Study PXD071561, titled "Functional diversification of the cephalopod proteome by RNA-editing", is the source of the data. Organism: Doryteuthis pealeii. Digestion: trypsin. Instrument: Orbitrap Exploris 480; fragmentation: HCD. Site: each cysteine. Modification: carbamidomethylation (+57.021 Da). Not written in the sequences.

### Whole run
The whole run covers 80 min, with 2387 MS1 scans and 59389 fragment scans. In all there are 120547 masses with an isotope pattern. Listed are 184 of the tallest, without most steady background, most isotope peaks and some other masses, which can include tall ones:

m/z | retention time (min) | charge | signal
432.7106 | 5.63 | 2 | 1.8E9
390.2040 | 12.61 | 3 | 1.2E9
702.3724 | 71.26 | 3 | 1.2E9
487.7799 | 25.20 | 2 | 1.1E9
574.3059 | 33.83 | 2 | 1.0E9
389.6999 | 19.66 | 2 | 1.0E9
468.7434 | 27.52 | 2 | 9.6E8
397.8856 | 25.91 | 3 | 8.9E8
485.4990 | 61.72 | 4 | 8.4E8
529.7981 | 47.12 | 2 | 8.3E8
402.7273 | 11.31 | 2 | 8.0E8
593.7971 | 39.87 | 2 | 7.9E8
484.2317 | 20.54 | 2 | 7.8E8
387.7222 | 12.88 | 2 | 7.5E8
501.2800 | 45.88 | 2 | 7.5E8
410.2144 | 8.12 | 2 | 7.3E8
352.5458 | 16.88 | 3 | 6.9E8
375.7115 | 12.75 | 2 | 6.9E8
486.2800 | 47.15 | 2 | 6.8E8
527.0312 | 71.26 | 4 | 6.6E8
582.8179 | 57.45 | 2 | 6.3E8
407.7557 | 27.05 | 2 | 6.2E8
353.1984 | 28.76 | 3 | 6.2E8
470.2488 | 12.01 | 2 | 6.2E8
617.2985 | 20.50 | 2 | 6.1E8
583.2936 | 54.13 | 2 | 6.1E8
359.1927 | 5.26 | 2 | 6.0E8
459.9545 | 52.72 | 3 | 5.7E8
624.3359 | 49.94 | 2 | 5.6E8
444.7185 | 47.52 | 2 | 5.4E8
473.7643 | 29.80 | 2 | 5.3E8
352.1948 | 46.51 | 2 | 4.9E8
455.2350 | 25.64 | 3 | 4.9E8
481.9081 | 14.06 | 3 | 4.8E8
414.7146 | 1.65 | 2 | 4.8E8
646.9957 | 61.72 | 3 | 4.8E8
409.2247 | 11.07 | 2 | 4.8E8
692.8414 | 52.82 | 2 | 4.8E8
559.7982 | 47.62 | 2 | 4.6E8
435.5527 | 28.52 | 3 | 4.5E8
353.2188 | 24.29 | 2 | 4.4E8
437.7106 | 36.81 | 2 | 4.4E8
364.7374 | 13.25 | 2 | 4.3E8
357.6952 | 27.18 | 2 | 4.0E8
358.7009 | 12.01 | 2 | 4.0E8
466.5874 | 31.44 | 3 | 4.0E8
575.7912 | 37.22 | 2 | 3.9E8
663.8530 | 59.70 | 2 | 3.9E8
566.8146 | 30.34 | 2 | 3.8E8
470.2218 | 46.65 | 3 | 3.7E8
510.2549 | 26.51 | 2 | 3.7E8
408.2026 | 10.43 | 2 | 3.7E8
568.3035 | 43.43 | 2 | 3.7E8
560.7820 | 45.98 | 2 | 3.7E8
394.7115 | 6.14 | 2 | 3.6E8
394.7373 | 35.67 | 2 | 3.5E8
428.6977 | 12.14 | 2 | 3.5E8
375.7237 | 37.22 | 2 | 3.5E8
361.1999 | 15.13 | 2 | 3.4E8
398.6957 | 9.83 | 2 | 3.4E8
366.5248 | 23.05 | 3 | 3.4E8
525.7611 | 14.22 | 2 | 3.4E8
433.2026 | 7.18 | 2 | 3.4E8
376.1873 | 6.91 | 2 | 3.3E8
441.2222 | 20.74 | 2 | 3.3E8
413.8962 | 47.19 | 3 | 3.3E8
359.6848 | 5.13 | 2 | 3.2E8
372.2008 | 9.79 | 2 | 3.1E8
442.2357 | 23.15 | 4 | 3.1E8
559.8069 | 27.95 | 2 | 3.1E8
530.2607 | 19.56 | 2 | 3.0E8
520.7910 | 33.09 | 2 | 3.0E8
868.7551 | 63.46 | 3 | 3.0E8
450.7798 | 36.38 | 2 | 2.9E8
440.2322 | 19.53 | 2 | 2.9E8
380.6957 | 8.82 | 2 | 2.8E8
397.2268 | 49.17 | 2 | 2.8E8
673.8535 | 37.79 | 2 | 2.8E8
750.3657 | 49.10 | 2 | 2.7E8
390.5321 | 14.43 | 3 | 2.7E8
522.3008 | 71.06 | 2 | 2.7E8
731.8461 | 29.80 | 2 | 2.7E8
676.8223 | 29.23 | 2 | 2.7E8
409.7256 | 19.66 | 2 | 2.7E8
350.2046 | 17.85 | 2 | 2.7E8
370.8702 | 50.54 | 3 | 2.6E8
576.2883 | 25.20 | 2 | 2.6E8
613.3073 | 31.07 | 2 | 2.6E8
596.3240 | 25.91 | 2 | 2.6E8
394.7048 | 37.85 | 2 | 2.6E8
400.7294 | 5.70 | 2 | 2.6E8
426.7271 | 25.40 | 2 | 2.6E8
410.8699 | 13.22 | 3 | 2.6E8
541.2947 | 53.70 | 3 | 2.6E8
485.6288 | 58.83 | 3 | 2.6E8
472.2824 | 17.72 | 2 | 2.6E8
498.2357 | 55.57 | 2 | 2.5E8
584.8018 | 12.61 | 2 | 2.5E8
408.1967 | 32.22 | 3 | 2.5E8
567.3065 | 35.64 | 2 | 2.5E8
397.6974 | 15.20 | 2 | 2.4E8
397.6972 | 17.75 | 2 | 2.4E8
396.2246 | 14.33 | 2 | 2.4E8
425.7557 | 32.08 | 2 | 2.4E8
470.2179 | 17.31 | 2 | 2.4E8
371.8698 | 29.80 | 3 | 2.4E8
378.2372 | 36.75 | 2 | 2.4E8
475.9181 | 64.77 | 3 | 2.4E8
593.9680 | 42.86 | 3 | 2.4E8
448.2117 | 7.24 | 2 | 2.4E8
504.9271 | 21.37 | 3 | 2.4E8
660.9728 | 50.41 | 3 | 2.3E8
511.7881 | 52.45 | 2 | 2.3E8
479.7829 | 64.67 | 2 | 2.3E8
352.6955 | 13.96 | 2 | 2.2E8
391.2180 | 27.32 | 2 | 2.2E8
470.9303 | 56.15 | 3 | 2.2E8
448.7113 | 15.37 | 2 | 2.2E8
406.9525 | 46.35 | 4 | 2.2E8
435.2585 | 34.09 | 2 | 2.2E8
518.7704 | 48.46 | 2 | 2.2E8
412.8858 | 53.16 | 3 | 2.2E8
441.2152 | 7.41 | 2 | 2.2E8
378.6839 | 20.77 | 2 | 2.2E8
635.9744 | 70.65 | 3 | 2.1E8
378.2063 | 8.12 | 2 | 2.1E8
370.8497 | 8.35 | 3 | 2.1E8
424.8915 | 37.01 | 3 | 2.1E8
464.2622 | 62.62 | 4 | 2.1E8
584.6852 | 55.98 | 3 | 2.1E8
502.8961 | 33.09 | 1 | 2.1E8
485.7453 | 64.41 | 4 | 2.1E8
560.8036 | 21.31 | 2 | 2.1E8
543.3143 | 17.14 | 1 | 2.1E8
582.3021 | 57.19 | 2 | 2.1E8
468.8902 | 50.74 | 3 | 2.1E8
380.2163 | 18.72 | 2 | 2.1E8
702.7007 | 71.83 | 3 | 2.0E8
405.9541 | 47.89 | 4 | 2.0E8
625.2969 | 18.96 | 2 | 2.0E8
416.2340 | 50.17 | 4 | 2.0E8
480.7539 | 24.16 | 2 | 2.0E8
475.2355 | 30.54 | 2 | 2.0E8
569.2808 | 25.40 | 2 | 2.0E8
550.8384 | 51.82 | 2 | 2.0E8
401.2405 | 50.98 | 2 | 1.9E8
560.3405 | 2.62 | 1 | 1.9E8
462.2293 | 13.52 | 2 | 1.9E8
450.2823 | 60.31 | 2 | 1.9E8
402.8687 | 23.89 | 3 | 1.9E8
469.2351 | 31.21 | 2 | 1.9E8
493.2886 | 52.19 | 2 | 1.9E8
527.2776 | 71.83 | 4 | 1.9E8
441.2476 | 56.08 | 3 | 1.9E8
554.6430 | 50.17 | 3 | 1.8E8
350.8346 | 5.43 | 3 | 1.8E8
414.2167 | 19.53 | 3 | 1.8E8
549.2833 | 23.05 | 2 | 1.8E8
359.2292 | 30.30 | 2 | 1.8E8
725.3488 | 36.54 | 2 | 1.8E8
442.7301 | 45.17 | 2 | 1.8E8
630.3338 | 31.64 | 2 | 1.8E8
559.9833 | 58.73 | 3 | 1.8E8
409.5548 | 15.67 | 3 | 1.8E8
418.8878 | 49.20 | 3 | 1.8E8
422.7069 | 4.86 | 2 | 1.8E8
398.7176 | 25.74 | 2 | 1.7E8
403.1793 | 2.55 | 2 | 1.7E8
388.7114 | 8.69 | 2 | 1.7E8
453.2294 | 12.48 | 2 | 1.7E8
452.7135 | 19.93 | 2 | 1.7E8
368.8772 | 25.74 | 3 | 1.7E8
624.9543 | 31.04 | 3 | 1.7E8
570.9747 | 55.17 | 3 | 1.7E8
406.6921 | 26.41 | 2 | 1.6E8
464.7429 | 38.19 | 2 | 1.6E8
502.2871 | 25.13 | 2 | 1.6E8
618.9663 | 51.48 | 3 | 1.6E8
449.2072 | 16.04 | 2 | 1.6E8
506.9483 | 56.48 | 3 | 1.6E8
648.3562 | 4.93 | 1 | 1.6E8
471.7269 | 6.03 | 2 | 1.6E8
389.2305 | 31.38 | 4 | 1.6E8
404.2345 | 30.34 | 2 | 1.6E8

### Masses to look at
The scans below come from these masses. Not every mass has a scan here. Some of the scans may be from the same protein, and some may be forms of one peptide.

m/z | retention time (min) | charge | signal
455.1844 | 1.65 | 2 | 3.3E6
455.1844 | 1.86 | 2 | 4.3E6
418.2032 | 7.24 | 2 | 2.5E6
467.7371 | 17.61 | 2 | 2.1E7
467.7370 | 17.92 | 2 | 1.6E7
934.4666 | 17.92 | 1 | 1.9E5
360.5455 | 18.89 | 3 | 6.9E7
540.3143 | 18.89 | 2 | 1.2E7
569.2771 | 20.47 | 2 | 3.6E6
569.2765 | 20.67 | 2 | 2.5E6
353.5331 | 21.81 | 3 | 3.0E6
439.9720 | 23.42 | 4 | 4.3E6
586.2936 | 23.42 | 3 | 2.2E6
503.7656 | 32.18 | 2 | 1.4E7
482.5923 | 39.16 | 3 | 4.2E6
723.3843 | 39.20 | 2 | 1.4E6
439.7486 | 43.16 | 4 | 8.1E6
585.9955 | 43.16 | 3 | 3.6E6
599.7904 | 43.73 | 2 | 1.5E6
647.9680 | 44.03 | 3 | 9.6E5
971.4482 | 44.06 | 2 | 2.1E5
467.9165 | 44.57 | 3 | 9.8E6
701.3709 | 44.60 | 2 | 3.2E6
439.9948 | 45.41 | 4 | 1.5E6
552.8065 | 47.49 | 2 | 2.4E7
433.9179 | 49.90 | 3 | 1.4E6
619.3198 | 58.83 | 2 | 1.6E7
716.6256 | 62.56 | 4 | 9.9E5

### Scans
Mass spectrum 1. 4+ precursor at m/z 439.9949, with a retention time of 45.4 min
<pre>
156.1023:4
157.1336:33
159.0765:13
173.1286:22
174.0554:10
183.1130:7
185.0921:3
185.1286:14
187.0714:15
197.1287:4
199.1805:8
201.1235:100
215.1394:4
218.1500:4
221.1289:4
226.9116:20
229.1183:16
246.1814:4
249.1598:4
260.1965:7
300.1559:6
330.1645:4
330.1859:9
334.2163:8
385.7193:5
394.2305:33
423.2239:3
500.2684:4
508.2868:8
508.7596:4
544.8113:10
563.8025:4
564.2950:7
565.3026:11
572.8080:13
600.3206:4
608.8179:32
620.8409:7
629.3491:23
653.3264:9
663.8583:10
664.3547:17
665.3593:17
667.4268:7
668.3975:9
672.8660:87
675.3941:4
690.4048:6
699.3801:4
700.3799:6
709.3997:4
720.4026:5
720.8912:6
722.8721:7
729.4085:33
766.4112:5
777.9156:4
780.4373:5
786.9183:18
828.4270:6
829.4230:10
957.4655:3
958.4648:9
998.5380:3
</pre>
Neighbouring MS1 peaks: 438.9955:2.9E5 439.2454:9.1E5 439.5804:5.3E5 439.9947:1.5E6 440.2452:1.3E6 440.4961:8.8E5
Putative peptide: LADLSLQ[Deamidated]IDRREQAK, high
Source protein: Kinesin heavy chain (P21613, Doryteuthis pealeii)
Peak annotations: 157.1336 (a2); 159.0765 (internal AD-CO); 185.1286 (b2); 187.0714 (internal AD); 201.1235 (y2-NH3); 218.1500 (y2); 229.1183 (internal DL); 300.1559 (b3); 330.1645 (internal SLQ[Deamidated]); 385.7193 (y6-NH3(2+)); 394.2305 (y6(2+)); 500.2684 (b5); 508.2868 (y8(2+)); 564.2950 (y9-NH3(2+)); 572.8080 (y9(2+)); 620.8409 (y10-NH3(2+)); 629.3491 (y10(2+)); 663.8583 (y11-H2O(2+)); 664.3547 (y11-NH3(2+)); 672.8660 (y11(2+)); 720.4026 (y12-H2O(2+)); 720.8912 (y12-NH3(2+)); 729.4085 (y12(2+)); 777.9156 (y13-H2O(2+)); 786.9183 (y13(2+)); 998.5380 (y8-NH3)

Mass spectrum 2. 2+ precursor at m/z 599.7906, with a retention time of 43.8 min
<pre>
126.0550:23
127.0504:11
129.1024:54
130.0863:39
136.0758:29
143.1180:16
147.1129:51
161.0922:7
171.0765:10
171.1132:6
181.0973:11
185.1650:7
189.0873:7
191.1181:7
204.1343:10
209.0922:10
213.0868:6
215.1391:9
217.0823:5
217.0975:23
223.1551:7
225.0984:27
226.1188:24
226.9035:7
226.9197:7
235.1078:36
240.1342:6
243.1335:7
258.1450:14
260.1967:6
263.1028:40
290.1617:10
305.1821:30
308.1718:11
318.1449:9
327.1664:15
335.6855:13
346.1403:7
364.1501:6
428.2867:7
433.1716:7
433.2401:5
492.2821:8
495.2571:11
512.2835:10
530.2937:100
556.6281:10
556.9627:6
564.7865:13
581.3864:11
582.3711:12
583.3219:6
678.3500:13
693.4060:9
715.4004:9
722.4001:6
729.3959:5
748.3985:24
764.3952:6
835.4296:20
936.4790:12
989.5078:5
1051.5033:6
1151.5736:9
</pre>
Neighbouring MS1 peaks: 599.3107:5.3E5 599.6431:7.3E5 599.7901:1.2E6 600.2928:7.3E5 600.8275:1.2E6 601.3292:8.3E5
Putative peptide: no confident match

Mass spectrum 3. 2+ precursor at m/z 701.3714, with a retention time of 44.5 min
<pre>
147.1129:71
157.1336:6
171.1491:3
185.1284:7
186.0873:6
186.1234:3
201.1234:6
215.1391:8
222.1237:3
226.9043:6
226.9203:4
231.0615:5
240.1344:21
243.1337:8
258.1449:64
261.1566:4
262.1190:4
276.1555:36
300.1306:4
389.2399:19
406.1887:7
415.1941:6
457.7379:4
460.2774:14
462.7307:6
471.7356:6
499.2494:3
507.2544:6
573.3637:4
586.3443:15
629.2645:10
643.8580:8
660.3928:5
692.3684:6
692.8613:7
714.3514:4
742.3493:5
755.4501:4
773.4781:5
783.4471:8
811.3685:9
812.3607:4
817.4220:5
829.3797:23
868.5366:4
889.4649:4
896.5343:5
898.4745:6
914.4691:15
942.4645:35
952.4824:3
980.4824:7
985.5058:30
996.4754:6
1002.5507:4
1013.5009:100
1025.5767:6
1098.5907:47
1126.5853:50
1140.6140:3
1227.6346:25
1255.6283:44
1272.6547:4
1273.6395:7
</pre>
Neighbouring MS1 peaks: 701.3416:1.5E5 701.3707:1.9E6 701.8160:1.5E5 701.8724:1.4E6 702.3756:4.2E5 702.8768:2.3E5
Putative peptide: DDNQRLSLALEK, high
Source protein: Kinesin heavy chain (P21613, Doryteuthis pealeii)
Peak annotations: 147.1129 (y1); 157.1336 (internal LA-CO); 185.1284 (internal LA); 201.1234 (internal LS); 215.1391 (internal LE-CO); 231.0615 (b2); 243.1337 (internal LE); 258.1449 (y2-H2O); 276.1555 (y2); 389.2399 (y3); 406.1887 (b7-H2O(2+)); 415.1941 (b7(2+)); 460.2774 (y4); 462.7307 (b8-H2O(2+)); 471.7356 (b8(2+)); 507.2544 (b9(2+)); 573.3637 (y5); 586.3443 (y10(2+)); 629.2645 (b5); 643.8580 (y11(2+)); 660.3928 (y6); 692.3684 (parent-H2O(2+)); 692.8613 (parent-NH3(2+)); 714.3514 (a6); 742.3493 (b6); 773.4781 (y7); 811.3685 (b7-H2O); 812.3607 (b7-NH3); 829.3797 (b7); 914.4691 (a8); 942.4645 (b8); 985.5058 (a9); 996.4754 (b9-NH3); 1013.5009 (b9); 1098.5907 (a10); 1126.5853 (b10); 1227.6346 (a11); 1255.6283 (b11)

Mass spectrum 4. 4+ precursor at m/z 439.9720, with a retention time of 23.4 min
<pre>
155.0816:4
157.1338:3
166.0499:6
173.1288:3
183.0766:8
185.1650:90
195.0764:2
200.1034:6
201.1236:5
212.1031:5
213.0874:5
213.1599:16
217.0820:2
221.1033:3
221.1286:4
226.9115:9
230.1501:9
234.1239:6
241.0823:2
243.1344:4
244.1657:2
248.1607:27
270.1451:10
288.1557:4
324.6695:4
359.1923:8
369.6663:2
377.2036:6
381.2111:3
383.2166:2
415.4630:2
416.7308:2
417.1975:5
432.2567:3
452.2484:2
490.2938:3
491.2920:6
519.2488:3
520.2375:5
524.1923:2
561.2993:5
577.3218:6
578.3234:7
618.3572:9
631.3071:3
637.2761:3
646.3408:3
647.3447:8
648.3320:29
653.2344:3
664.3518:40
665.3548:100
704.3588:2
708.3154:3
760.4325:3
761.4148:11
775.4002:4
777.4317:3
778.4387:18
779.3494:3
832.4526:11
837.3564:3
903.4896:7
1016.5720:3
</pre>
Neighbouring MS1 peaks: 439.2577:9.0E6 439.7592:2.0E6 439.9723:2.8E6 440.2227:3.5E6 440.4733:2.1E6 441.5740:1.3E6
Putative peptide: AQEQM[Oxidation]HLAALSEREK, high
Source protein: Kinesin heavy chain (P21613, Doryteuthis pealeii)
Peak annotations: 183.0766 (b2-NH3); 200.1034 (b2); 324.6695 (y5(2+)); 381.2111 (y6(2+)); 416.7308 (y7(2+)); 432.2567 (y3); 452.2484 (y8(2+)); 561.2993 (y4); 577.3218 (y10(2+)); 631.3071 (y5-NH3); 648.3320 (y5); 761.4148 (y6); 832.4526 (y7); 837.3564 (b7-NH3); 903.4896 (y8); 1016.5720 (y9)

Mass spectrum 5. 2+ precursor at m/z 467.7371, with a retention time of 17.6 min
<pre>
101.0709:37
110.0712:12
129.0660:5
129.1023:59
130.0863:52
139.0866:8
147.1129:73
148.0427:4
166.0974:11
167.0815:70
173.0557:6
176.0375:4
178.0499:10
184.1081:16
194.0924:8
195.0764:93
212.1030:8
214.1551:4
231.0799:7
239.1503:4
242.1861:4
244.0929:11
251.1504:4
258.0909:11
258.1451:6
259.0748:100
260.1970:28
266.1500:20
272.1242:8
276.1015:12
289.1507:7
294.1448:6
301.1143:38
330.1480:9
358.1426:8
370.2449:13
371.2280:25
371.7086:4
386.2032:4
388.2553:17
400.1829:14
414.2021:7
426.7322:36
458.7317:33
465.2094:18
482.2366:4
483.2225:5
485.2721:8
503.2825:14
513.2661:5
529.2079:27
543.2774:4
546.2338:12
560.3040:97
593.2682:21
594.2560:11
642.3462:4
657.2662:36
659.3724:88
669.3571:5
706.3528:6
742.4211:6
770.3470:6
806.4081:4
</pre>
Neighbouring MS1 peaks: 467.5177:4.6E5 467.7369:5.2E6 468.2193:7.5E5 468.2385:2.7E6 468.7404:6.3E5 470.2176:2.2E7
Putative peptide: QM[Oxidation]VGDQLK, high
Source protein: Complexin (cpx, Q95PA1, Doryteuthis pealeii)
Peak annotations: 101.0709 (a1); 129.1023 (y1-H2O); 130.0863 (y1-NH3); 147.1129 (y1); 173.0557 (internal GD); 212.1030 (b2-CH4SO); 242.1861 (y2-H2O); 244.0929 (internal DQ); 258.0909 (b2-H2O); 259.0748 (b2-NH3); 260.1970 (y2); 272.1242 (internal VGD); 276.1015 (b2); 301.1143 (internal GDQ); 358.1426 (b3-NH3); 370.2449 (y3-H2O); 371.2280 (y3-NH3); 388.2553 (y3); 400.1829 (internal VGDQ); 458.7317 (parent-H2O(2+)); 483.2225 (b5-CH4SO); 485.2721 (y4-H2O); 503.2825 (y4); 529.2079 (b5-H2O); 543.2774 (y5-NH3); 560.3040 (y5); 642.3462 (y6-NH3); 657.2662 (b6-H2O); 659.3724 (y6); 770.3470 (b7-H2O); 806.4081 (y7)

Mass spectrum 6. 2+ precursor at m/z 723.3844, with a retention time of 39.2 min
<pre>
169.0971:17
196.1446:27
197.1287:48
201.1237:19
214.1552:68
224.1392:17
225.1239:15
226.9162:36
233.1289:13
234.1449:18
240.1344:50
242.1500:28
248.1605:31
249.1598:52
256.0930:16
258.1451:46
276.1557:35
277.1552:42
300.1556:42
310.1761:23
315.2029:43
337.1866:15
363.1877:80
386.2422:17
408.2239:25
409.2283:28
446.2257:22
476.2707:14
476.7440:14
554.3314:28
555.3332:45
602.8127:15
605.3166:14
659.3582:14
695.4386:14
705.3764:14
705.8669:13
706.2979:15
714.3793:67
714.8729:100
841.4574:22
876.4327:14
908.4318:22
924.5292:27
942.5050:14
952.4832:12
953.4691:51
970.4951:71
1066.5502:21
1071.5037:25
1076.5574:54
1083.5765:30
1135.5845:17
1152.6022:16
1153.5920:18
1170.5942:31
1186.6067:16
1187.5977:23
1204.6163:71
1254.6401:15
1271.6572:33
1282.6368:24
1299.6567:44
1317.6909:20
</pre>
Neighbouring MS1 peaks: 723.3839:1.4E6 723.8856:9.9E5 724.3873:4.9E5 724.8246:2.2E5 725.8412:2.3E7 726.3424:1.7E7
Putative peptide: QLQSLRDEISEK, high
Source protein: Kinesin heavy chain (P21613, Doryteuthis pealeii)
Peak annotations: 201.1237 (internal SL); 214.1552 (a2); 224.1392 (b2-H2O); 225.1239 (b2-NH3); 242.1500 (b2); 258.1451 (y2-H2O); 276.1557 (y2); 363.1877 (y3); 476.2707 (y4); 476.7440 (b8-H2O(2+)); 602.8127 (y10(2+)); 605.3166 (y5); 659.3582 (y11(2+)); 714.3793 (parent-H2O(2+)); 714.8729 (parent-NH3(2+)); 841.4574 (b7); 876.4327 (y7); 942.5050 (a8); 952.4832 (b8-H2O); 953.4691 (b8-NH3); 970.4951 (b8); 1066.5502 (b9-NH3); 1076.5574 (y9); 1083.5765 (b9); 1152.6022 (b10-H2O); 1153.5920 (b10-NH3); 1186.6067 (y10-H2O); 1187.5977 (y10-NH3); 1204.6163 (y10); 1271.6572 (a11); 1282.6368 (b11-NH3); 1299.6567 (b11); 1317.6909 (y11)

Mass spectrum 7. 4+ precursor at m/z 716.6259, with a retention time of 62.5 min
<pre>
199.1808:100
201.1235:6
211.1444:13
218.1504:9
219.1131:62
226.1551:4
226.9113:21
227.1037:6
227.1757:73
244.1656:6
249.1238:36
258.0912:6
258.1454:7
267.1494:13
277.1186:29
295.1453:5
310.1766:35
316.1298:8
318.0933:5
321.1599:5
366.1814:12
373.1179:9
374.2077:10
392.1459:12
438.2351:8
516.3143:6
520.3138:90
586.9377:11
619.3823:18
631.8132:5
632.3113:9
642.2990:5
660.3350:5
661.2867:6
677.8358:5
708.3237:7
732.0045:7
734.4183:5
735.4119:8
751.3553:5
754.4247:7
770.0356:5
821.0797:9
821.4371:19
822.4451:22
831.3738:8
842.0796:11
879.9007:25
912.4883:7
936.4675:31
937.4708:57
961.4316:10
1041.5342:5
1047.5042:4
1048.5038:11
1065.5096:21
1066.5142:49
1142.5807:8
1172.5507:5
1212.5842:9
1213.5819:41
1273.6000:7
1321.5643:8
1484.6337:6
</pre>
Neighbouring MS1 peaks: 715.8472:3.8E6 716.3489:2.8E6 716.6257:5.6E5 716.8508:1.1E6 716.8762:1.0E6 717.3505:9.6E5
Putative peptide: none found

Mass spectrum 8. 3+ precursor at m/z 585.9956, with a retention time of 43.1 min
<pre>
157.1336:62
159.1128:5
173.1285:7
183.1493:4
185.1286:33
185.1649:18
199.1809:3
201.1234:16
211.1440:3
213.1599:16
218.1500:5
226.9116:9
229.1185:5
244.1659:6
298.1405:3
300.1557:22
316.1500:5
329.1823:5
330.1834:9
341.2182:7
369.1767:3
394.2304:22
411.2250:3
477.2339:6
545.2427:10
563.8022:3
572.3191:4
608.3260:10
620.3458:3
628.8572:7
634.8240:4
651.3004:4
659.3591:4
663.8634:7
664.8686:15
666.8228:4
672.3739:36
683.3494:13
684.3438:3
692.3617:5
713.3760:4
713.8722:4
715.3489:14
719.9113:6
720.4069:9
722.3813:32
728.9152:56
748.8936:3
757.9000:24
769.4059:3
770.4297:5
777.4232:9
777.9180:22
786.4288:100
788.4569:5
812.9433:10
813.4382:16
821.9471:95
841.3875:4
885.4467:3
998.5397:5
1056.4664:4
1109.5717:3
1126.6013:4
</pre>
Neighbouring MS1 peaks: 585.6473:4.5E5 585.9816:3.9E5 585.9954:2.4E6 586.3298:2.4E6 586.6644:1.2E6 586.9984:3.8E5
Against scan 1, the neutral mass is about 0.99 Da lighter. The peaks in common include scan 1's b2, b3, y2 and y6(2+). Moved by the same mass, divided by the ion's charge: scan 1's y9(2+) to 572.3191, y10(2+) to 628.8572, y11(2+) to 672.3739, y12(2+) to 728.9152, y13(2+) to 786.4288.
Putative peptide: LADLSLQIDRREQAK, high
Source protein: Kinesin heavy chain (P21613, Doryteuthis pealeii)
Peak annotations: 157.1336 (a2); 185.1286 (b2); 201.1234 (y2-NH3); 218.1500 (y2); 229.1185 (internal DL); 298.1405 (internal DLS-H2O); 300.1557 (b3); 316.1500 (internal DLS); 329.1823 (y3-NH3); 394.2304 (y6(2+)); 563.8022 (y9-NH3(2+)); 572.3191 (y9(2+)); 620.3458 (y10-NH3(2+)); 628.8572 (y10(2+)); 663.8634 (y11-NH3(2+)); 672.3739 (y11(2+)); 719.9113 (y12-H2O(2+)); 720.4069 (y12-NH3(2+)); 728.9152 (y12(2+)); 770.4297 (y6-NH3); 777.4232 (y13-H2O(2+)); 777.9180 (y13-NH3(2+)); 786.4288 (y13(2+)); 812.9433 (y14-H2O(2+)); 813.4382 (y14-NH3(2+)); 821.9471 (y14(2+)); 885.4467 (y7-NH3); 998.5397 (y8-NH3); 1126.6013 (y9-NH3)

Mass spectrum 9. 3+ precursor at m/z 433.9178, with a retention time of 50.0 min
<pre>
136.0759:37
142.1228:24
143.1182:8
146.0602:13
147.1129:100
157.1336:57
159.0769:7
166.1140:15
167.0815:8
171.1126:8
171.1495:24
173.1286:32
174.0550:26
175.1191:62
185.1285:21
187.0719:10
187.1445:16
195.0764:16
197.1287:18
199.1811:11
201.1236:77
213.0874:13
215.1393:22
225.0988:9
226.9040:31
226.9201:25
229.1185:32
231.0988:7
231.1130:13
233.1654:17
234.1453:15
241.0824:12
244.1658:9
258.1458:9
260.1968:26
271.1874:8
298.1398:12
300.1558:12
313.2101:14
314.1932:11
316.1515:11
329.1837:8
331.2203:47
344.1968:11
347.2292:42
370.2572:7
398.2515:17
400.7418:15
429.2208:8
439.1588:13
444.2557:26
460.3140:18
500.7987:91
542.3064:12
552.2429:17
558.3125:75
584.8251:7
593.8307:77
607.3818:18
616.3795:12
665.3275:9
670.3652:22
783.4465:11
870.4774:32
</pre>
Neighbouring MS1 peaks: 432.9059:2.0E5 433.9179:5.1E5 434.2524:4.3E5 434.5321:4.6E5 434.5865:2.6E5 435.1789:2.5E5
Relative to scan 8, the neutral mass is about 456.23 Da lighter. Shared peaks include scan 8's b2 and b3. Moved by the same mass, divided by the ion's charge: scan 8's y6(2+) to 166.1140 (y2(2+) here), y9(2+) to 344.1968 (y5(2+) here), y10(2+) to 400.7418 (y6(2+) here), y11(2+) to 444.2557 (y7(2+) here), y12(2+) to 500.7987 (y8(2+) here).
Putative peptide: LADLSLQIDRR, high
Source protein: Kinesin heavy chain (P21613, Doryteuthis pealeii)
Peak annotations: 157.1336 (a2); 159.0769 (internal AD-CO); 166.1140 (y2(2+)); 173.1286 (internal LS-CO); 175.1191 (y1); 185.1285 (b2); 187.0719 (internal AD); 201.1236 (internal LS); 229.1185 (internal DL); 298.1398 (internal DLS-H2O); 300.1558 (b3); 313.2101 (y2-H2O); 314.1932 (y2-NH3); 316.1515 (internal DLS); 329.1837 (internal SLQ); 331.2203 (y2); 344.1968 (y5(2+)); 400.7418 (y6(2+)); 429.2208 (y3-NH3); 444.2557 (y7(2+)); 500.7987 (y8(2+)); 542.3064 (y4-NH3); 558.3125 (y9(2+)); 584.8251 (y10-H2O(2+)); 593.8307 (y10(2+)); 670.3652 (y5-NH3); 783.4465 (y6-NH3); 870.4774 (y7-NH3)

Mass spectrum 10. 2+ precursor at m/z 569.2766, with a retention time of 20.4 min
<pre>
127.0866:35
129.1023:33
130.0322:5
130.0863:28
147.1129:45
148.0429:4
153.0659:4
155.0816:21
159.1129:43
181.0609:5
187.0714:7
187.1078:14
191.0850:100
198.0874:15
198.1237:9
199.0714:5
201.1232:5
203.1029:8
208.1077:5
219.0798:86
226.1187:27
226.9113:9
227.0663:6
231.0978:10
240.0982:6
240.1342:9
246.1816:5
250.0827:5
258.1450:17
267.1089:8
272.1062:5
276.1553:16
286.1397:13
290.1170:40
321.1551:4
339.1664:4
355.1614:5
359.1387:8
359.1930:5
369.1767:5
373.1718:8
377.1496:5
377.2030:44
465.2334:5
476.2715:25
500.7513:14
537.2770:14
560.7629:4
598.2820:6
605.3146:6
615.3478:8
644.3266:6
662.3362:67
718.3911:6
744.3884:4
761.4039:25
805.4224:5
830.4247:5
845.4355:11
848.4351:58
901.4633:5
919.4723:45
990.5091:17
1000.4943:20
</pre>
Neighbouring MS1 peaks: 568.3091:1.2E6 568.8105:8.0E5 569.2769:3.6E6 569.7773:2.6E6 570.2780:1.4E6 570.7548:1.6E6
Putative peptide: M[Oxidation]AASVGEVTEK, high
Source protein: Complexin (cpx, Q95PA1, Doryteuthis pealeii)
Peak annotations: 129.1023 (y1-H2O); 130.0863 (y1-NH3); 147.1129 (y1); 155.0816 (b2-CH4SO); 159.1129 (internal SV-CO); 187.0714 (internal GE); 187.1078 (internal SV); 191.0850 (a2); 201.1232 (internal VT); 203.1029 (internal TE-CO); 219.0798 (b2); 226.1187 (b3-CH4SO); 231.0978 (internal TE); 258.1450 (y2-H2O); 272.1062 (b3-H2O); 276.1553 (y2); 286.1397 (internal VGE); 290.1170 (b3); 359.1387 (b4-H2O); 359.1930 (y3-H2O); 373.1718 (internal SVGE); 377.1496 (b4); 377.2030 (y3); 476.2715 (y4); 537.2770 (parent-CH4SO(2+)); 560.7629 (parent-NH3(2+)); 598.2820 (b7-CH4SO); 605.3146 (y5); 644.3266 (y6-H2O); 662.3362 (y6); 761.4039 (y7); 830.4247 (y8-H2O); 848.4351 (y8); 901.4633 (y9-H2O); 919.4723 (y9); 990.5091 (y10)

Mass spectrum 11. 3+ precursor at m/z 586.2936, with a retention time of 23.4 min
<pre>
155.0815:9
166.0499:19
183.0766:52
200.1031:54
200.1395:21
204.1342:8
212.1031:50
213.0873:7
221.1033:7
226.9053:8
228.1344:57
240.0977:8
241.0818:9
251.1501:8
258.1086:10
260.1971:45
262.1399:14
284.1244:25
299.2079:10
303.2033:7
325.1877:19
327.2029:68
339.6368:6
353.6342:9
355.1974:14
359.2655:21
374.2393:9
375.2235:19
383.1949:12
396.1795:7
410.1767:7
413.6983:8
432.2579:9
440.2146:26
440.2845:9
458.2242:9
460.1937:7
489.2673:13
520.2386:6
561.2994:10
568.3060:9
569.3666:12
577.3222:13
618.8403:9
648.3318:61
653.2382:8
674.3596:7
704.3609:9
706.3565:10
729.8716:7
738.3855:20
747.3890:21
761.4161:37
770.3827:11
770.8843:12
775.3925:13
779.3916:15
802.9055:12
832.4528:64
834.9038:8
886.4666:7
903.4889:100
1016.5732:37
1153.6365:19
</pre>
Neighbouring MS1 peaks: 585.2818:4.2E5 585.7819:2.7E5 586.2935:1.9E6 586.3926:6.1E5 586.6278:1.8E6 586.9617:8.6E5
The same neutral mass as scan 4, at another charge and at about the same time. The peaks in common include that scan's y3, y4, y5, y6, y7, y8, y9 and y10(2+).
Putative peptide: AQEQM[Oxidation]HLAALSEREK, high
Source protein: Kinesin heavy chain (P21613, Doryteuthis pealeii)
Peak annotations: 183.0766 (b2-NH3); 200.1031 (b2); 240.0977 (internal QE-H2O); 251.1501 (internal HL); 258.1086 (internal QE); 432.2579 (y3); 561.2994 (y4); 577.3222 (y10(2+)); 648.3318 (y5); 706.3565 (y12-NH3(2+)); 747.3890 (y13-CH4SO(2+)); 761.4161 (y6); 770.3827 (y13-H2O(2+)); 770.8843 (y13-H2O(2+) iso1); 779.3916 (y13(2+)); 832.4528 (y7); 834.9038 (y14-NH3(2+)); 886.4666 (y8-NH3); 903.4889 (y8); 1016.5732 (y9); 1153.6365 (y10)

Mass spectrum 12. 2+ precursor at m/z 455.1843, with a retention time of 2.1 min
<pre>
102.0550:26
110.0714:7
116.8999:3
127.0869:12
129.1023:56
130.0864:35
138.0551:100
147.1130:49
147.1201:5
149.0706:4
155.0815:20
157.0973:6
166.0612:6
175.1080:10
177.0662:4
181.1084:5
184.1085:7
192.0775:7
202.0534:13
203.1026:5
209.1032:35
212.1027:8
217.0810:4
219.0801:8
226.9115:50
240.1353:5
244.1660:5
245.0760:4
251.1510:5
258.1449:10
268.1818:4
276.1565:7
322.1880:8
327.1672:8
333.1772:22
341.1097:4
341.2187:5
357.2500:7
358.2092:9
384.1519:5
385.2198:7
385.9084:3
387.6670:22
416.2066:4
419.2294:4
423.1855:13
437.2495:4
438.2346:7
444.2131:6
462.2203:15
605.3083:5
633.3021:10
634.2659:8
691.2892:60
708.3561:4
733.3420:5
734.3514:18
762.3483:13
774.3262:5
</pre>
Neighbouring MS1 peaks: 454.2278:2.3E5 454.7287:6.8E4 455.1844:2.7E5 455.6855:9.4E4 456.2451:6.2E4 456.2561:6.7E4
Putative peptide: AM[Oxidation]GGDEGEK, high
Source protein: Complexin (cpx, Q95PA1, Doryteuthis pealeii)
Peak annotations: 102.0550 (imm E); 129.1023 (y1-H2O); 130.0864 (y1-NH3); 147.1130 (y1); 155.0815 (b2-CH4SO); 212.1027 (b3-CH4SO); 219.0801 (b2); 258.1449 (y2-H2O); 276.1565 (y2); 333.1772 (y3); 384.1519 (b5-CH4SO); 423.1855 (parent-CH4SO(2+)); 444.2131 (y4-H2O); 462.2203 (y4); 634.2659 (y6); 691.2892 (y7); 774.3262 (y8-CH4SO)

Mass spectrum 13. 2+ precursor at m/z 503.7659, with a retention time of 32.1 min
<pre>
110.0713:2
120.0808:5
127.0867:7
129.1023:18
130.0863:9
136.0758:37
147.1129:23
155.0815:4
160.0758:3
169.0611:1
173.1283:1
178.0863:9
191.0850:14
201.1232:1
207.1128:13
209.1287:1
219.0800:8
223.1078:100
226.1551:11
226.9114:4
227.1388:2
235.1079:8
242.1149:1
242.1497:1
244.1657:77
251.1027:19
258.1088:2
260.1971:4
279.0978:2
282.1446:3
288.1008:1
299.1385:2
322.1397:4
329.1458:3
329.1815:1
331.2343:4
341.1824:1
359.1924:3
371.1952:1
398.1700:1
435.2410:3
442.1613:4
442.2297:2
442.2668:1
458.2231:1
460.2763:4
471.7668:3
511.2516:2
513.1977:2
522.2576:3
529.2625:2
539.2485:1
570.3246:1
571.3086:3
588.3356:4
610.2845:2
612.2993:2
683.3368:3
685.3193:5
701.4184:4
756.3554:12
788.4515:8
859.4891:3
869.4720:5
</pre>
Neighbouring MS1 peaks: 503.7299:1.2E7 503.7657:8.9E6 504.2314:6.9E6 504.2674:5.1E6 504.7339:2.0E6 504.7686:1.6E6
Putative peptide: M[Oxidation]ASLQEAIK, high
Source protein: Kinesin heavy chain (P21613, Doryteuthis pealeii)
Peak annotations: 129.1023 (y1-H2O); 130.0863 (y1-NH3); 147.1129 (y1); 155.0815 (b2-CH4SO); 191.0850 (a2); 219.0800 (b2); 242.1149 (b3-CH4SO); 260.1971 (y2); 288.1008 (b3-H2O); 331.2343 (y3); 442.2668 (y4-H2O); 460.2763 (y4); 471.7668 (parent-CH4SO(2+)); 570.3246 (y5-H2O); 571.3086 (y5-NH3); 588.3356 (y5); 612.2993 (b6-CH4SO); 683.3368 (b7-CH4SO); 701.4184 (y6); 788.4515 (y7); 859.4891 (y8)

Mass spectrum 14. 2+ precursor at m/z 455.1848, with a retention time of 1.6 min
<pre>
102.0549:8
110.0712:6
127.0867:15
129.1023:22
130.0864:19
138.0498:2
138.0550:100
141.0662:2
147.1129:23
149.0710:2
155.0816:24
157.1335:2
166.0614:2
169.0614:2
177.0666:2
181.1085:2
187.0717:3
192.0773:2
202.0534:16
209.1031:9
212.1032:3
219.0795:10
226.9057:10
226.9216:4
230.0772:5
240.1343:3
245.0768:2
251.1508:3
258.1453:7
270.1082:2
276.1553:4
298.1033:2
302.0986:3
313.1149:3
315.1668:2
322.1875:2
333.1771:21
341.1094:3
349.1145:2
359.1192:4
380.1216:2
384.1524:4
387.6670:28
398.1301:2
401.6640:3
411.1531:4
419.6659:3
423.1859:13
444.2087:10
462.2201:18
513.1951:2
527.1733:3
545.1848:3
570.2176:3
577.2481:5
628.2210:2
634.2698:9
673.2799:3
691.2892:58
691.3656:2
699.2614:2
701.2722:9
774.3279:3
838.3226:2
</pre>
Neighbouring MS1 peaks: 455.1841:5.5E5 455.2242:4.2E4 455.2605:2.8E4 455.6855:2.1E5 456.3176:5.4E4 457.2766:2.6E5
The same precursor as scan 12. Shared peaks include that scan's b2, y1, y2, y3, y4, y6 and y7.
Putative peptide: AM[Oxidation]GGDEGEK, high
Source protein: Complexin (cpx, Q95PA1, Doryteuthis pealeii)
Peak annotations: 102.0549 (imm E); 129.1023 (y1-H2O); 130.0864 (y1-NH3); 147.1129 (y1); 155.0816 (b2-CH4SO); 212.1032 (b3-CH4SO); 219.0795 (b2); 230.0772 (internal GGD); 258.1453 (y2-H2O); 276.1553 (y2); 302.0986 (internal GDE); 315.1668 (y3-H2O); 333.1771 (y3); 359.1192 (internal GGDE); 384.1524 (b5-CH4SO); 387.6670 (y8-CH4SO(2+)); 411.1531 (y8-NH3(2+)); 419.6659 (y8(2+)); 423.1859 (parent-CH4SO(2+)); 444.2087 (y4-H2O); 462.2201 (y4); 513.1951 (b6-CH4SO); 570.2176 (b7-CH4SO); 577.2481 (y5); 634.2698 (y6); 673.2799 (y7-H2O); 691.2892 (y7); 699.2614 (b8-CH4SO); 774.3279 (y8-CH4SO); 838.3226 (y8)

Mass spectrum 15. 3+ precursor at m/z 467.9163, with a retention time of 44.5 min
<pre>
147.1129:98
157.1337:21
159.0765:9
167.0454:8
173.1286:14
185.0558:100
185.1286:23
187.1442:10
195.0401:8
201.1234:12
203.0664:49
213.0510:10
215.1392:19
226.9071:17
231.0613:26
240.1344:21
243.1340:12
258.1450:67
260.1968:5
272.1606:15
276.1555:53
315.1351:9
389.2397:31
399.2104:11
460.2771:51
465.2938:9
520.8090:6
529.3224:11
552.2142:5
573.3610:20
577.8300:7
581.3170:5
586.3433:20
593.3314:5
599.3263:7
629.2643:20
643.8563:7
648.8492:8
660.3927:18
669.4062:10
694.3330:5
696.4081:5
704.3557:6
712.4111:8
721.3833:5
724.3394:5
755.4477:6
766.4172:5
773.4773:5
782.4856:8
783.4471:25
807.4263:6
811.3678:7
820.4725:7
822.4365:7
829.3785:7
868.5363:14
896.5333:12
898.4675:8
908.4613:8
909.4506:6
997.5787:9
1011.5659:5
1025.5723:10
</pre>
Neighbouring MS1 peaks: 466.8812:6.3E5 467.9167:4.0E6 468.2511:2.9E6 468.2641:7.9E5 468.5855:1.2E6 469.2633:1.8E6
The same neutral mass as scan 3, in a different charge state and at about the same time. Recurring here: that scan's y2, y3, y4, y5, y6, y7, y10(2+) and y11(2+).
Putative peptide: DDNQRLSLALEK, high
Source protein: Kinesin heavy chain (P21613, Doryteuthis pealeii)
Peak annotations: 147.1129 (y1); 157.1337 (internal LA-CO); 173.1286 (internal LS-CO); 185.1286 (internal LA); 201.1234 (internal LS); 203.0664 (a2); 213.0510 (b2-H2O); 215.1392 (internal LE-CO); 231.0613 (b2); 243.1340 (internal LE); 258.1450 (y2-H2O); 272.1606 (internal SLA); 276.1555 (y2); 315.1351 (b5(2+)); 389.2397 (y3); 399.2104 (internal NQR); 460.2771 (y4); 465.2938 (y8(2+)); 520.8090 (y9-NH3(2+)); 529.3224 (y9(2+)); 573.3610 (y5); 577.8300 (y10-NH3(2+)); 586.3433 (y10(2+)); 629.2643 (b5); 643.8563 (y11(2+)); 660.3927 (y6); 724.3394 (b6-H2O); 773.4773 (y7); 811.3678 (b7-H2O); 829.3785 (b7)

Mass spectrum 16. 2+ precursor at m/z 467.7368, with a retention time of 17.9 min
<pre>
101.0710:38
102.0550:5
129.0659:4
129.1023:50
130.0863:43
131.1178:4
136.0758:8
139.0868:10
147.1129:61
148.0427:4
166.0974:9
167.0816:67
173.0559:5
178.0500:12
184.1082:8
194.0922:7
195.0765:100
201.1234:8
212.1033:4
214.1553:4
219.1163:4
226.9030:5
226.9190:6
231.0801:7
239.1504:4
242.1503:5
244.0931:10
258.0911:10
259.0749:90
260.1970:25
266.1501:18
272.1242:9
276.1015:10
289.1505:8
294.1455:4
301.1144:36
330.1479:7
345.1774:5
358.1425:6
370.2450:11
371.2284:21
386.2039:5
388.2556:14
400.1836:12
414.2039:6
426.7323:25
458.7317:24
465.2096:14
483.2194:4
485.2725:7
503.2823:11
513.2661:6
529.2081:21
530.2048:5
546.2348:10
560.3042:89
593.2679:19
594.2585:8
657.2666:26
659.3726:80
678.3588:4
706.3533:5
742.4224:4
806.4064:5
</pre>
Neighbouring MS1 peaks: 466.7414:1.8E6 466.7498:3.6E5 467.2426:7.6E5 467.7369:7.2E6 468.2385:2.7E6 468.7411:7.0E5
The same precursor as scan 5 and at about the same time. Recurring here: that scan's b2, y1, y2, y3, y4, y5, y6 and y7.
Putative peptide: QM[Oxidation]VGDQLK, high
Source protein: Complexin (cpx, Q95PA1, Doryteuthis pealeii)
Peak annotations: 101.0710 (a1); 129.1023 (y1-H2O); 130.0863 (y1-NH3); 147.1129 (y1); 173.0559 (internal GD); 212.1033 (b2-CH4SO); 214.1553 (internal QL-CO); 242.1503 (internal QL); 244.0931 (internal DQ); 258.0911 (b2-H2O); 259.0749 (b2-NH3); 260.1970 (y2); 272.1242 (internal VGD); 276.1015 (b2); 301.1144 (internal GDQ); 358.1425 (b3-NH3); 370.2450 (y3-H2O); 371.2284 (y3-NH3); 388.2556 (y3); 400.1836 (internal VGDQ); 458.7317 (parent-H2O(2+)); 483.2194 (b5-CH4SO); 485.2725 (y4-H2O); 503.2823 (y4); 529.2081 (b5-H2O); 560.3042 (y5); 657.2666 (b6-H2O); 659.3726 (y6); 806.4064 (y7)

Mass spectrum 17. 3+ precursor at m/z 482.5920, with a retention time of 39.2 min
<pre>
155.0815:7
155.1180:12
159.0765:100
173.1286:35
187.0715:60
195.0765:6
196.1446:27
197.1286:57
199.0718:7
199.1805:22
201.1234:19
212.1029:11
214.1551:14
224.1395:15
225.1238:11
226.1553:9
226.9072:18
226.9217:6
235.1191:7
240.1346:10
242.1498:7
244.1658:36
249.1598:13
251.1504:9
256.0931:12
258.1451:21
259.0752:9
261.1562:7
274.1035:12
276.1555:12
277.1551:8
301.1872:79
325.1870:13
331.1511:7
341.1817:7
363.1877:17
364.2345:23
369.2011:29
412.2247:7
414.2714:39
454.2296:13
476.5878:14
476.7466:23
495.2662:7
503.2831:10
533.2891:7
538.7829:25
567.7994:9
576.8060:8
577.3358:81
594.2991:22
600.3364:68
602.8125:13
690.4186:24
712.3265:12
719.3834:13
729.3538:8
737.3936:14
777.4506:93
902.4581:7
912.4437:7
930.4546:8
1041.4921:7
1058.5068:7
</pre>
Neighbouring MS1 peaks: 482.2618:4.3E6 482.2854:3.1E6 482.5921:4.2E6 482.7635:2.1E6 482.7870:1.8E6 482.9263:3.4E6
The same neutral mass as scan 6, at another charge and at about the same time. Shared peaks include that scan's b2, y2, y3 and y10(2+).
Putative peptide: QLQSLRDEISEK, fairly high
Source protein: Kinesin heavy chain (P21613, Doryteuthis pealeii)
Peak annotations: 214.1551 (a2); 224.1395 (b2-H2O); 225.1238 (b2-NH3); 242.1498 (b2); 258.1451 (y2-H2O); 276.1555 (y2); 363.1877 (y3); 412.2247 (b7-H2O(2+)); 476.5878 (parent-H2O(3+)); 476.7466 (b8-H2O(2+)); 495.2662 (y8(2+)); 533.2891 (b9-H2O(2+)); 538.7829 (y9(2+)); 576.8060 (b10-H2O(2+)); 594.2991 (y10-NH3(2+)); 602.8125 (y10(2+))

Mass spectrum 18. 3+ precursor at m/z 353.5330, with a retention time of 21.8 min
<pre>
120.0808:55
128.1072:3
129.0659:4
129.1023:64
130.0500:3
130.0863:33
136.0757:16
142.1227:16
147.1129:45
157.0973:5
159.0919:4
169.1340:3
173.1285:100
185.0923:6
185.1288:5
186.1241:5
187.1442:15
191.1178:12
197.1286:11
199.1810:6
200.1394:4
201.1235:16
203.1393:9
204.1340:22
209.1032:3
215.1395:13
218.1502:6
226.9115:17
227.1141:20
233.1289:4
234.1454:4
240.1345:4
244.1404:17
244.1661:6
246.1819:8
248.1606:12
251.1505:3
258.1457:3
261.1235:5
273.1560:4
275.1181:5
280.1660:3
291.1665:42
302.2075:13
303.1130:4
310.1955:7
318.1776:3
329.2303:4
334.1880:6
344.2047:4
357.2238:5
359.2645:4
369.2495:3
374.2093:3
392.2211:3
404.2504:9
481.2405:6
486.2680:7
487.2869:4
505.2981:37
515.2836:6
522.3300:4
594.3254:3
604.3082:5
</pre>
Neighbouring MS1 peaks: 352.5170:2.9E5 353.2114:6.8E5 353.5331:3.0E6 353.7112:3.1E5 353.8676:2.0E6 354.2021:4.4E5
Putative peptide: none found

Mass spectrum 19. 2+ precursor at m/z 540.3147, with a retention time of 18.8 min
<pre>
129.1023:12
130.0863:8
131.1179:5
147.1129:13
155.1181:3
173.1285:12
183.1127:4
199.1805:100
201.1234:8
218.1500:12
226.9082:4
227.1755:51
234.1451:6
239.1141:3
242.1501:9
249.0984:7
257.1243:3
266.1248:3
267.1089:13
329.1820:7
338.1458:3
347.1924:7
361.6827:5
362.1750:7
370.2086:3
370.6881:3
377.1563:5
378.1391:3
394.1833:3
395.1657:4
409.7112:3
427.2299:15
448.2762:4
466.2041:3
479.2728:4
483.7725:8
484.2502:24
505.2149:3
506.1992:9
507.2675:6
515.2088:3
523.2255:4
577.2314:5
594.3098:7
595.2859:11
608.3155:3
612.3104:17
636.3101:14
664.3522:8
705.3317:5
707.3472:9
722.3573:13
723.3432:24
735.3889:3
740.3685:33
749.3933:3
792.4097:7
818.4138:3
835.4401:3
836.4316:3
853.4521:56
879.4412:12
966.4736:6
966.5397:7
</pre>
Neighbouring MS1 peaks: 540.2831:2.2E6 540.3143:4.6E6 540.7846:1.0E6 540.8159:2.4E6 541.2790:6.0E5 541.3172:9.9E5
Putative peptide: LLIQQHEAK, high
Source protein: Kinesin heavy chain (P21613, Doryteuthis pealeii)
Peak annotations: 129.1023 (y1-H2O); 130.0863 (y1-NH3); 147.1129 (y1); 199.1805 (a2); 201.1234 (y2-NH3); 218.1500 (y2); 227.1755 (b2); 239.1141 (internal HE-CO); 242.1501 (internal IQ); 249.0984 (internal HE-H2O); 257.1243 (internal QQ); 266.1248 (internal QH); 267.1089 (internal HE); 329.1820 (y3-H2O); 338.1458 (internal HEA); 347.1924 (y3); 361.6827 (y6-H2O(2+)); 362.1750 (y6-NH3(2+)); 370.2086 (internal IQQ); 370.6881 (y6(2+)); 377.1563 (internal QHE-H2O); 394.1833 (internal QQH); 395.1657 (internal QHE); 427.2299 (y7(2+)); 466.2041 (internal QHEA); 483.7725 (y8(2+)); 484.2502 (y4); 507.2675 (internal IQQH); 523.2255 (internal QQHE); 595.2859 (y5-NH3); 612.3104 (y5); 722.3573 (y6-H2O); 723.3432 (y6-NH3); 740.3685 (y6); 835.4401 (y7-H2O); 836.4316 (y7-NH3); 853.4521 (y7); 966.5397 (y8)

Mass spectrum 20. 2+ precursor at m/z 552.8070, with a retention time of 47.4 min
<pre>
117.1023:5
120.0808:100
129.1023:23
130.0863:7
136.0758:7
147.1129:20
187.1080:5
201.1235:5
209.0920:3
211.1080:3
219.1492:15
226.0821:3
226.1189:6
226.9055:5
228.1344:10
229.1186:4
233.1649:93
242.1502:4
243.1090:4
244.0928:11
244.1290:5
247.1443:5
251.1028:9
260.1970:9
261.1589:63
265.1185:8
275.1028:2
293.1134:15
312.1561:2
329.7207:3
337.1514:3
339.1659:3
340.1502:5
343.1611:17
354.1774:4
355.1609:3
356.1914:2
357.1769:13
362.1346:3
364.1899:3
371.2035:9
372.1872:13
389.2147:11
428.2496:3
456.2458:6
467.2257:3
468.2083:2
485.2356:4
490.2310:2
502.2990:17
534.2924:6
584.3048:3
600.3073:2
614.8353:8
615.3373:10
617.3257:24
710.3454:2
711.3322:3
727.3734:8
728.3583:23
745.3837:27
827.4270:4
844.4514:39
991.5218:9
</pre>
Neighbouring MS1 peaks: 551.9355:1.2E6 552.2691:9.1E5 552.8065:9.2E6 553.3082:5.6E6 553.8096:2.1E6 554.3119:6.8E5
Putative peptide: LFVQDLQNK, high
Source protein: Kinesin heavy chain (P21613, Doryteuthis pealeii)
Peak annotations: 120.0808 (imm F); 129.1023 (y1-H2O); 130.0863 (y1-NH3); 147.1129 (y1); 201.1235 (internal DL-CO); 219.1492 (internal FV-CO); 228.1344 (internal VQ); 229.1186 (internal DL); 233.1649 (a2); 242.1502 (internal LQ); 243.1090 (internal QN); 244.0928 (internal QD); 244.1290 (y2-NH3); 247.1443 (internal FV); 261.1589 (b2); 343.1611 (internal VQD); 356.1914 (internal LQN); 357.1769 (internal QDL); 364.1899 (y6-H2O(2+)); 371.2035 (y3-H2O); 372.1872 (y3-NH3); 389.2147 (y3); 456.2458 (internal VQDL); 485.2356 (internal QDLQ); 490.2310 (internal FVQD); 502.2990 (y4); 617.3257 (y5); 727.3734 (y6-H2O); 728.3583 (y6-NH3); 745.3837 (y6); 827.4270 (b7-NH3); 844.4514 (b7); 991.5218 (y8)

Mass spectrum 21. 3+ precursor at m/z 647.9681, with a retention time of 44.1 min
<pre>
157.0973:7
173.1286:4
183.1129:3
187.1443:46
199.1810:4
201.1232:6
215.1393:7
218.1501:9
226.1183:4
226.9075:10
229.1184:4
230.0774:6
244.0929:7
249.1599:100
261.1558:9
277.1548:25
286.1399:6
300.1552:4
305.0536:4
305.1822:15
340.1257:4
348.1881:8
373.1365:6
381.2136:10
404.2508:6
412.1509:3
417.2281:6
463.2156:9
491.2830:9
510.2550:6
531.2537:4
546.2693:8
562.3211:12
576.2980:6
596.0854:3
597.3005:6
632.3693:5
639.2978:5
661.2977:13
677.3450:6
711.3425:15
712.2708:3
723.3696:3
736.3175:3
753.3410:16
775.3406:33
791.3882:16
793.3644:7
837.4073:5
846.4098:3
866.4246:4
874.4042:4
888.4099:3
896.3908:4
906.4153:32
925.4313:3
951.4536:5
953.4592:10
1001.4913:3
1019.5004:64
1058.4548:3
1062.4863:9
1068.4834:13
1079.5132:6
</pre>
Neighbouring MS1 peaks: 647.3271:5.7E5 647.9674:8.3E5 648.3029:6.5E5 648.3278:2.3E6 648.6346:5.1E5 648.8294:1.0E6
Putative peptide: RM[Oxidation]LEDNVDSLNEEYAK, high
Source protein: Kinesin heavy chain (P21613, Doryteuthis pealeii)
Peak annotations: 201.1232 (y2-NH3); 218.1501 (y2); 373.1365 (internal NEE); 381.2136 (y3); 417.2281 (b3); 510.2550 (y4); 546.2693 (b4); 597.3005 (b5-CH4SO); 639.2978 (y5); 661.2977 (b5); 711.3425 (b6-CH4SO); 736.3175 (y6-NH3); 753.3410 (y6); 775.3406 (b6); 846.4098 (a7); 866.4246 (y7); 874.4042 (b7); 925.4313 (b8-CH4SO); 953.4592 (y8); 1058.4548 (b9-H2O); 1068.4834 (y9)

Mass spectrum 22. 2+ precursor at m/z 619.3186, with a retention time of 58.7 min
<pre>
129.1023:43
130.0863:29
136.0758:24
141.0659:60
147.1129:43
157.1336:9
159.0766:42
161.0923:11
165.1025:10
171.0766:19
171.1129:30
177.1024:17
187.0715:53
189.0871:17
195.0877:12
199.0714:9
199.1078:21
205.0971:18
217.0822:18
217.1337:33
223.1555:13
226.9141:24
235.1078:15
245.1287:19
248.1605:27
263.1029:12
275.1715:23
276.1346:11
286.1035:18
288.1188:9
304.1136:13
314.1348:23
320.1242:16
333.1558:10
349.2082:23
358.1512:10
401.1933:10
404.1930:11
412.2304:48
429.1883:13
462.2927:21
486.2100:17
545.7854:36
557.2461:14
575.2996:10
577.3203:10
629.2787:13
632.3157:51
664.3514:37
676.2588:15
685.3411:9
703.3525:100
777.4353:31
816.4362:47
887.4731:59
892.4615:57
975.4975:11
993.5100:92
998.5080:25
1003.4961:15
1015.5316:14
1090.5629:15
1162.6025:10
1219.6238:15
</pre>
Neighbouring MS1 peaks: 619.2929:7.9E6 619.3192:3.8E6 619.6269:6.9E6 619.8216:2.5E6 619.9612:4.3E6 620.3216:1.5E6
Putative peptide: FPTDLSDLTTK, high
Source protein: Complexin (cpx, Q95PA1, Doryteuthis pealeii)
Peak annotations: 129.1023 (y1-H2O); 130.0863 (y1-NH3); 147.1129 (y1); 217.1337 (a2); 245.1287 (b2); 248.1605 (y2); 314.1348 (internal PTD); 349.2082 (y3); 462.2927 (y4); 545.7854 (y10(2+)); 577.3203 (y5); 629.2787 (internal PTDLSD); 664.3514 (y6); 777.4353 (y7); 892.4615 (y8); 975.4975 (y9-H2O); 993.5100 (y9); 1090.5629 (y10)

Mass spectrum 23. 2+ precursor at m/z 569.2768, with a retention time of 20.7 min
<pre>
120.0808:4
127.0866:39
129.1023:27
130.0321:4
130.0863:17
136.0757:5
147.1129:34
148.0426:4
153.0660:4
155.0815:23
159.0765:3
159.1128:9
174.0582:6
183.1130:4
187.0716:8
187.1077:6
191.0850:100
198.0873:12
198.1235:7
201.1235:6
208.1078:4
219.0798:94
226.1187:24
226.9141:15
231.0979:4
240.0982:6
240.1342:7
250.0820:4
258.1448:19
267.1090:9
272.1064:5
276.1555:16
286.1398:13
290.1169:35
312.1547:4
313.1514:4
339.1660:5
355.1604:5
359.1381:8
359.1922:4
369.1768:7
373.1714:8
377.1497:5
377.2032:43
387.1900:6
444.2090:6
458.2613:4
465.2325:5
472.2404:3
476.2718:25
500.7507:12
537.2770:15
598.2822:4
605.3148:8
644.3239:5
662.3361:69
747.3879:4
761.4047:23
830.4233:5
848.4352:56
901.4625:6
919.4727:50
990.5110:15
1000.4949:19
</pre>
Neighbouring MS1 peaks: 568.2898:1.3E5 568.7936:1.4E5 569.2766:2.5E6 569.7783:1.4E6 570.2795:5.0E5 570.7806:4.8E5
The same precursor as scan 10 and at about the same time. Shared peaks include scan 10's y3, y4, y5, y6, y7, y8, y9 and y10.
Putative peptide: M[Oxidation]AASVGEVTEK, high
Source protein: Complexin (cpx, Q95PA1, Doryteuthis pealeii)
Peak annotations: 129.1023 (y1-H2O); 130.0863 (y1-NH3); 147.1129 (y1); 155.0815 (b2-CH4SO); 159.0765 (internal AS); 159.1128 (internal SV-CO); 183.1130 (internal VT-H2O); 187.0716 (internal GE); 187.1077 (internal SV); 191.0850 (a2); 201.1235 (internal VT); 219.0798 (b2); 226.1187 (b3-CH4SO); 231.0979 (internal TE); 258.1448 (y2-H2O); 272.1064 (b3-H2O); 276.1555 (y2); 286.1398 (internal VGE); 290.1169 (b3); 313.1514 (b4-CH4SO); 359.1381 (b4-H2O); 359.1922 (y3-H2O); 373.1714 (internal SVGE); 377.1497 (b4); 377.2032 (y3); 387.1900 (internal GEVT); 458.2613 (y4-H2O); 476.2718 (y4); 537.2770 (parent-CH4SO(2+)); 598.2822 (b7-CH4SO); 605.3148 (y5); 644.3239 (y6-H2O); 662.3361 (y6); 761.4047 (y7); 830.4233 (y8-H2O); 848.4352 (y8); 901.4625 (y9-H2O); 919.4727 (y9); 990.5110 (y10)

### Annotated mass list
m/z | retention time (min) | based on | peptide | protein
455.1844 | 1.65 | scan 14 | AM[Oxidation]GGDEGEK | cpx
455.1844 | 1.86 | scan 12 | AM[Oxidation]GGDEGEK | cpx
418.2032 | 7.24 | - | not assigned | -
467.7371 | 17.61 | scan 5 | QM[Oxidation]VGDQLK | cpx
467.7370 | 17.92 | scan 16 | QM[Oxidation]VGDQLK | cpx
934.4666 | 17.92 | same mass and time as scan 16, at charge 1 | QM[Oxidation]VGDQLK | cpx
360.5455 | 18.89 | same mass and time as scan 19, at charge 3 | LLIQQHEAK | Kinesin heavy chain (P21613)
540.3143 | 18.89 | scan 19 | LLIQQHEAK | Kinesin heavy chain (P21613)
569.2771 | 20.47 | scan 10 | M[Oxidation]AASVGEVTEK | cpx
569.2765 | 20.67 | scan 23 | M[Oxidation]AASVGEVTEK | cpx
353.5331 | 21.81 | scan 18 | not assigned | -
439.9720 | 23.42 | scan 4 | AQEQM[Oxidation]HLAALSEREK | Kinesin heavy chain (P21613)
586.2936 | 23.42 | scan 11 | AQEQM[Oxidation]HLAALSEREK | Kinesin heavy chain (P21613)
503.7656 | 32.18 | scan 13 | M[Oxidation]ASLQEAIK | Kinesin heavy chain (P21613)
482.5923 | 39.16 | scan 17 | QLQSLRDEISEK | Kinesin heavy chain (P21613)
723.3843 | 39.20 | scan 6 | QLQSLRDEISEK | Kinesin heavy chain (P21613)
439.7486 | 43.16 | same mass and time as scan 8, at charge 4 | LADLSLQIDRREQAK | Kinesin heavy chain (P21613)
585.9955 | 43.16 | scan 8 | LADLSLQIDRREQAK | Kinesin heavy chain (P21613)
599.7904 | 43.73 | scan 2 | not assigned | -
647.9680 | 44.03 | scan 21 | RM[Oxidation]LEDNVDSLNEEYAK | Kinesin heavy chain (P21613)
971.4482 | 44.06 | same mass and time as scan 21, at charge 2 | RM[Oxidation]LEDNVDSLNEEYAK | Kinesin heavy chain (P21613)
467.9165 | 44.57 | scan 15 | DDNQRLSLALEK | Kinesin heavy chain (P21613)
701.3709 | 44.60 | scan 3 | DDNQRLSLALEK | Kinesin heavy chain (P21613)
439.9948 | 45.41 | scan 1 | LADLSLQ[Deamidated]IDRREQAK | Kinesin heavy chain (P21613)
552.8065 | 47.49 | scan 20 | LFVQDLQNK | Kinesin heavy chain (P21613)
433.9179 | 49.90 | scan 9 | LADLSLQIDRR | Kinesin heavy chain (P21613)
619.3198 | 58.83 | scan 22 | FPTDLSDLTTK | cpx
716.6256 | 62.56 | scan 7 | not assigned | -

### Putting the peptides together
- Scans 1, 3, 4, 6, 8, 9, 11, 13, 15, 17, 19, 20 and 21: 9 peptides of Kinesin heavy chain (P21613, Doryteuthis pealeii). These scans cover residues 631-648, 655-670, 673-687, 713-724, 733-744, 763-777 and 800-808 of its 967 residues.
- Scans 5, 10, 12, 14, 16, 22 and 23: 4 peptides of Complexin (cpx, Q95PA1, Doryteuthis pealeii). These scans cover residues 8-15, 19-27, 120-130 and 138-148 of its 152 residues.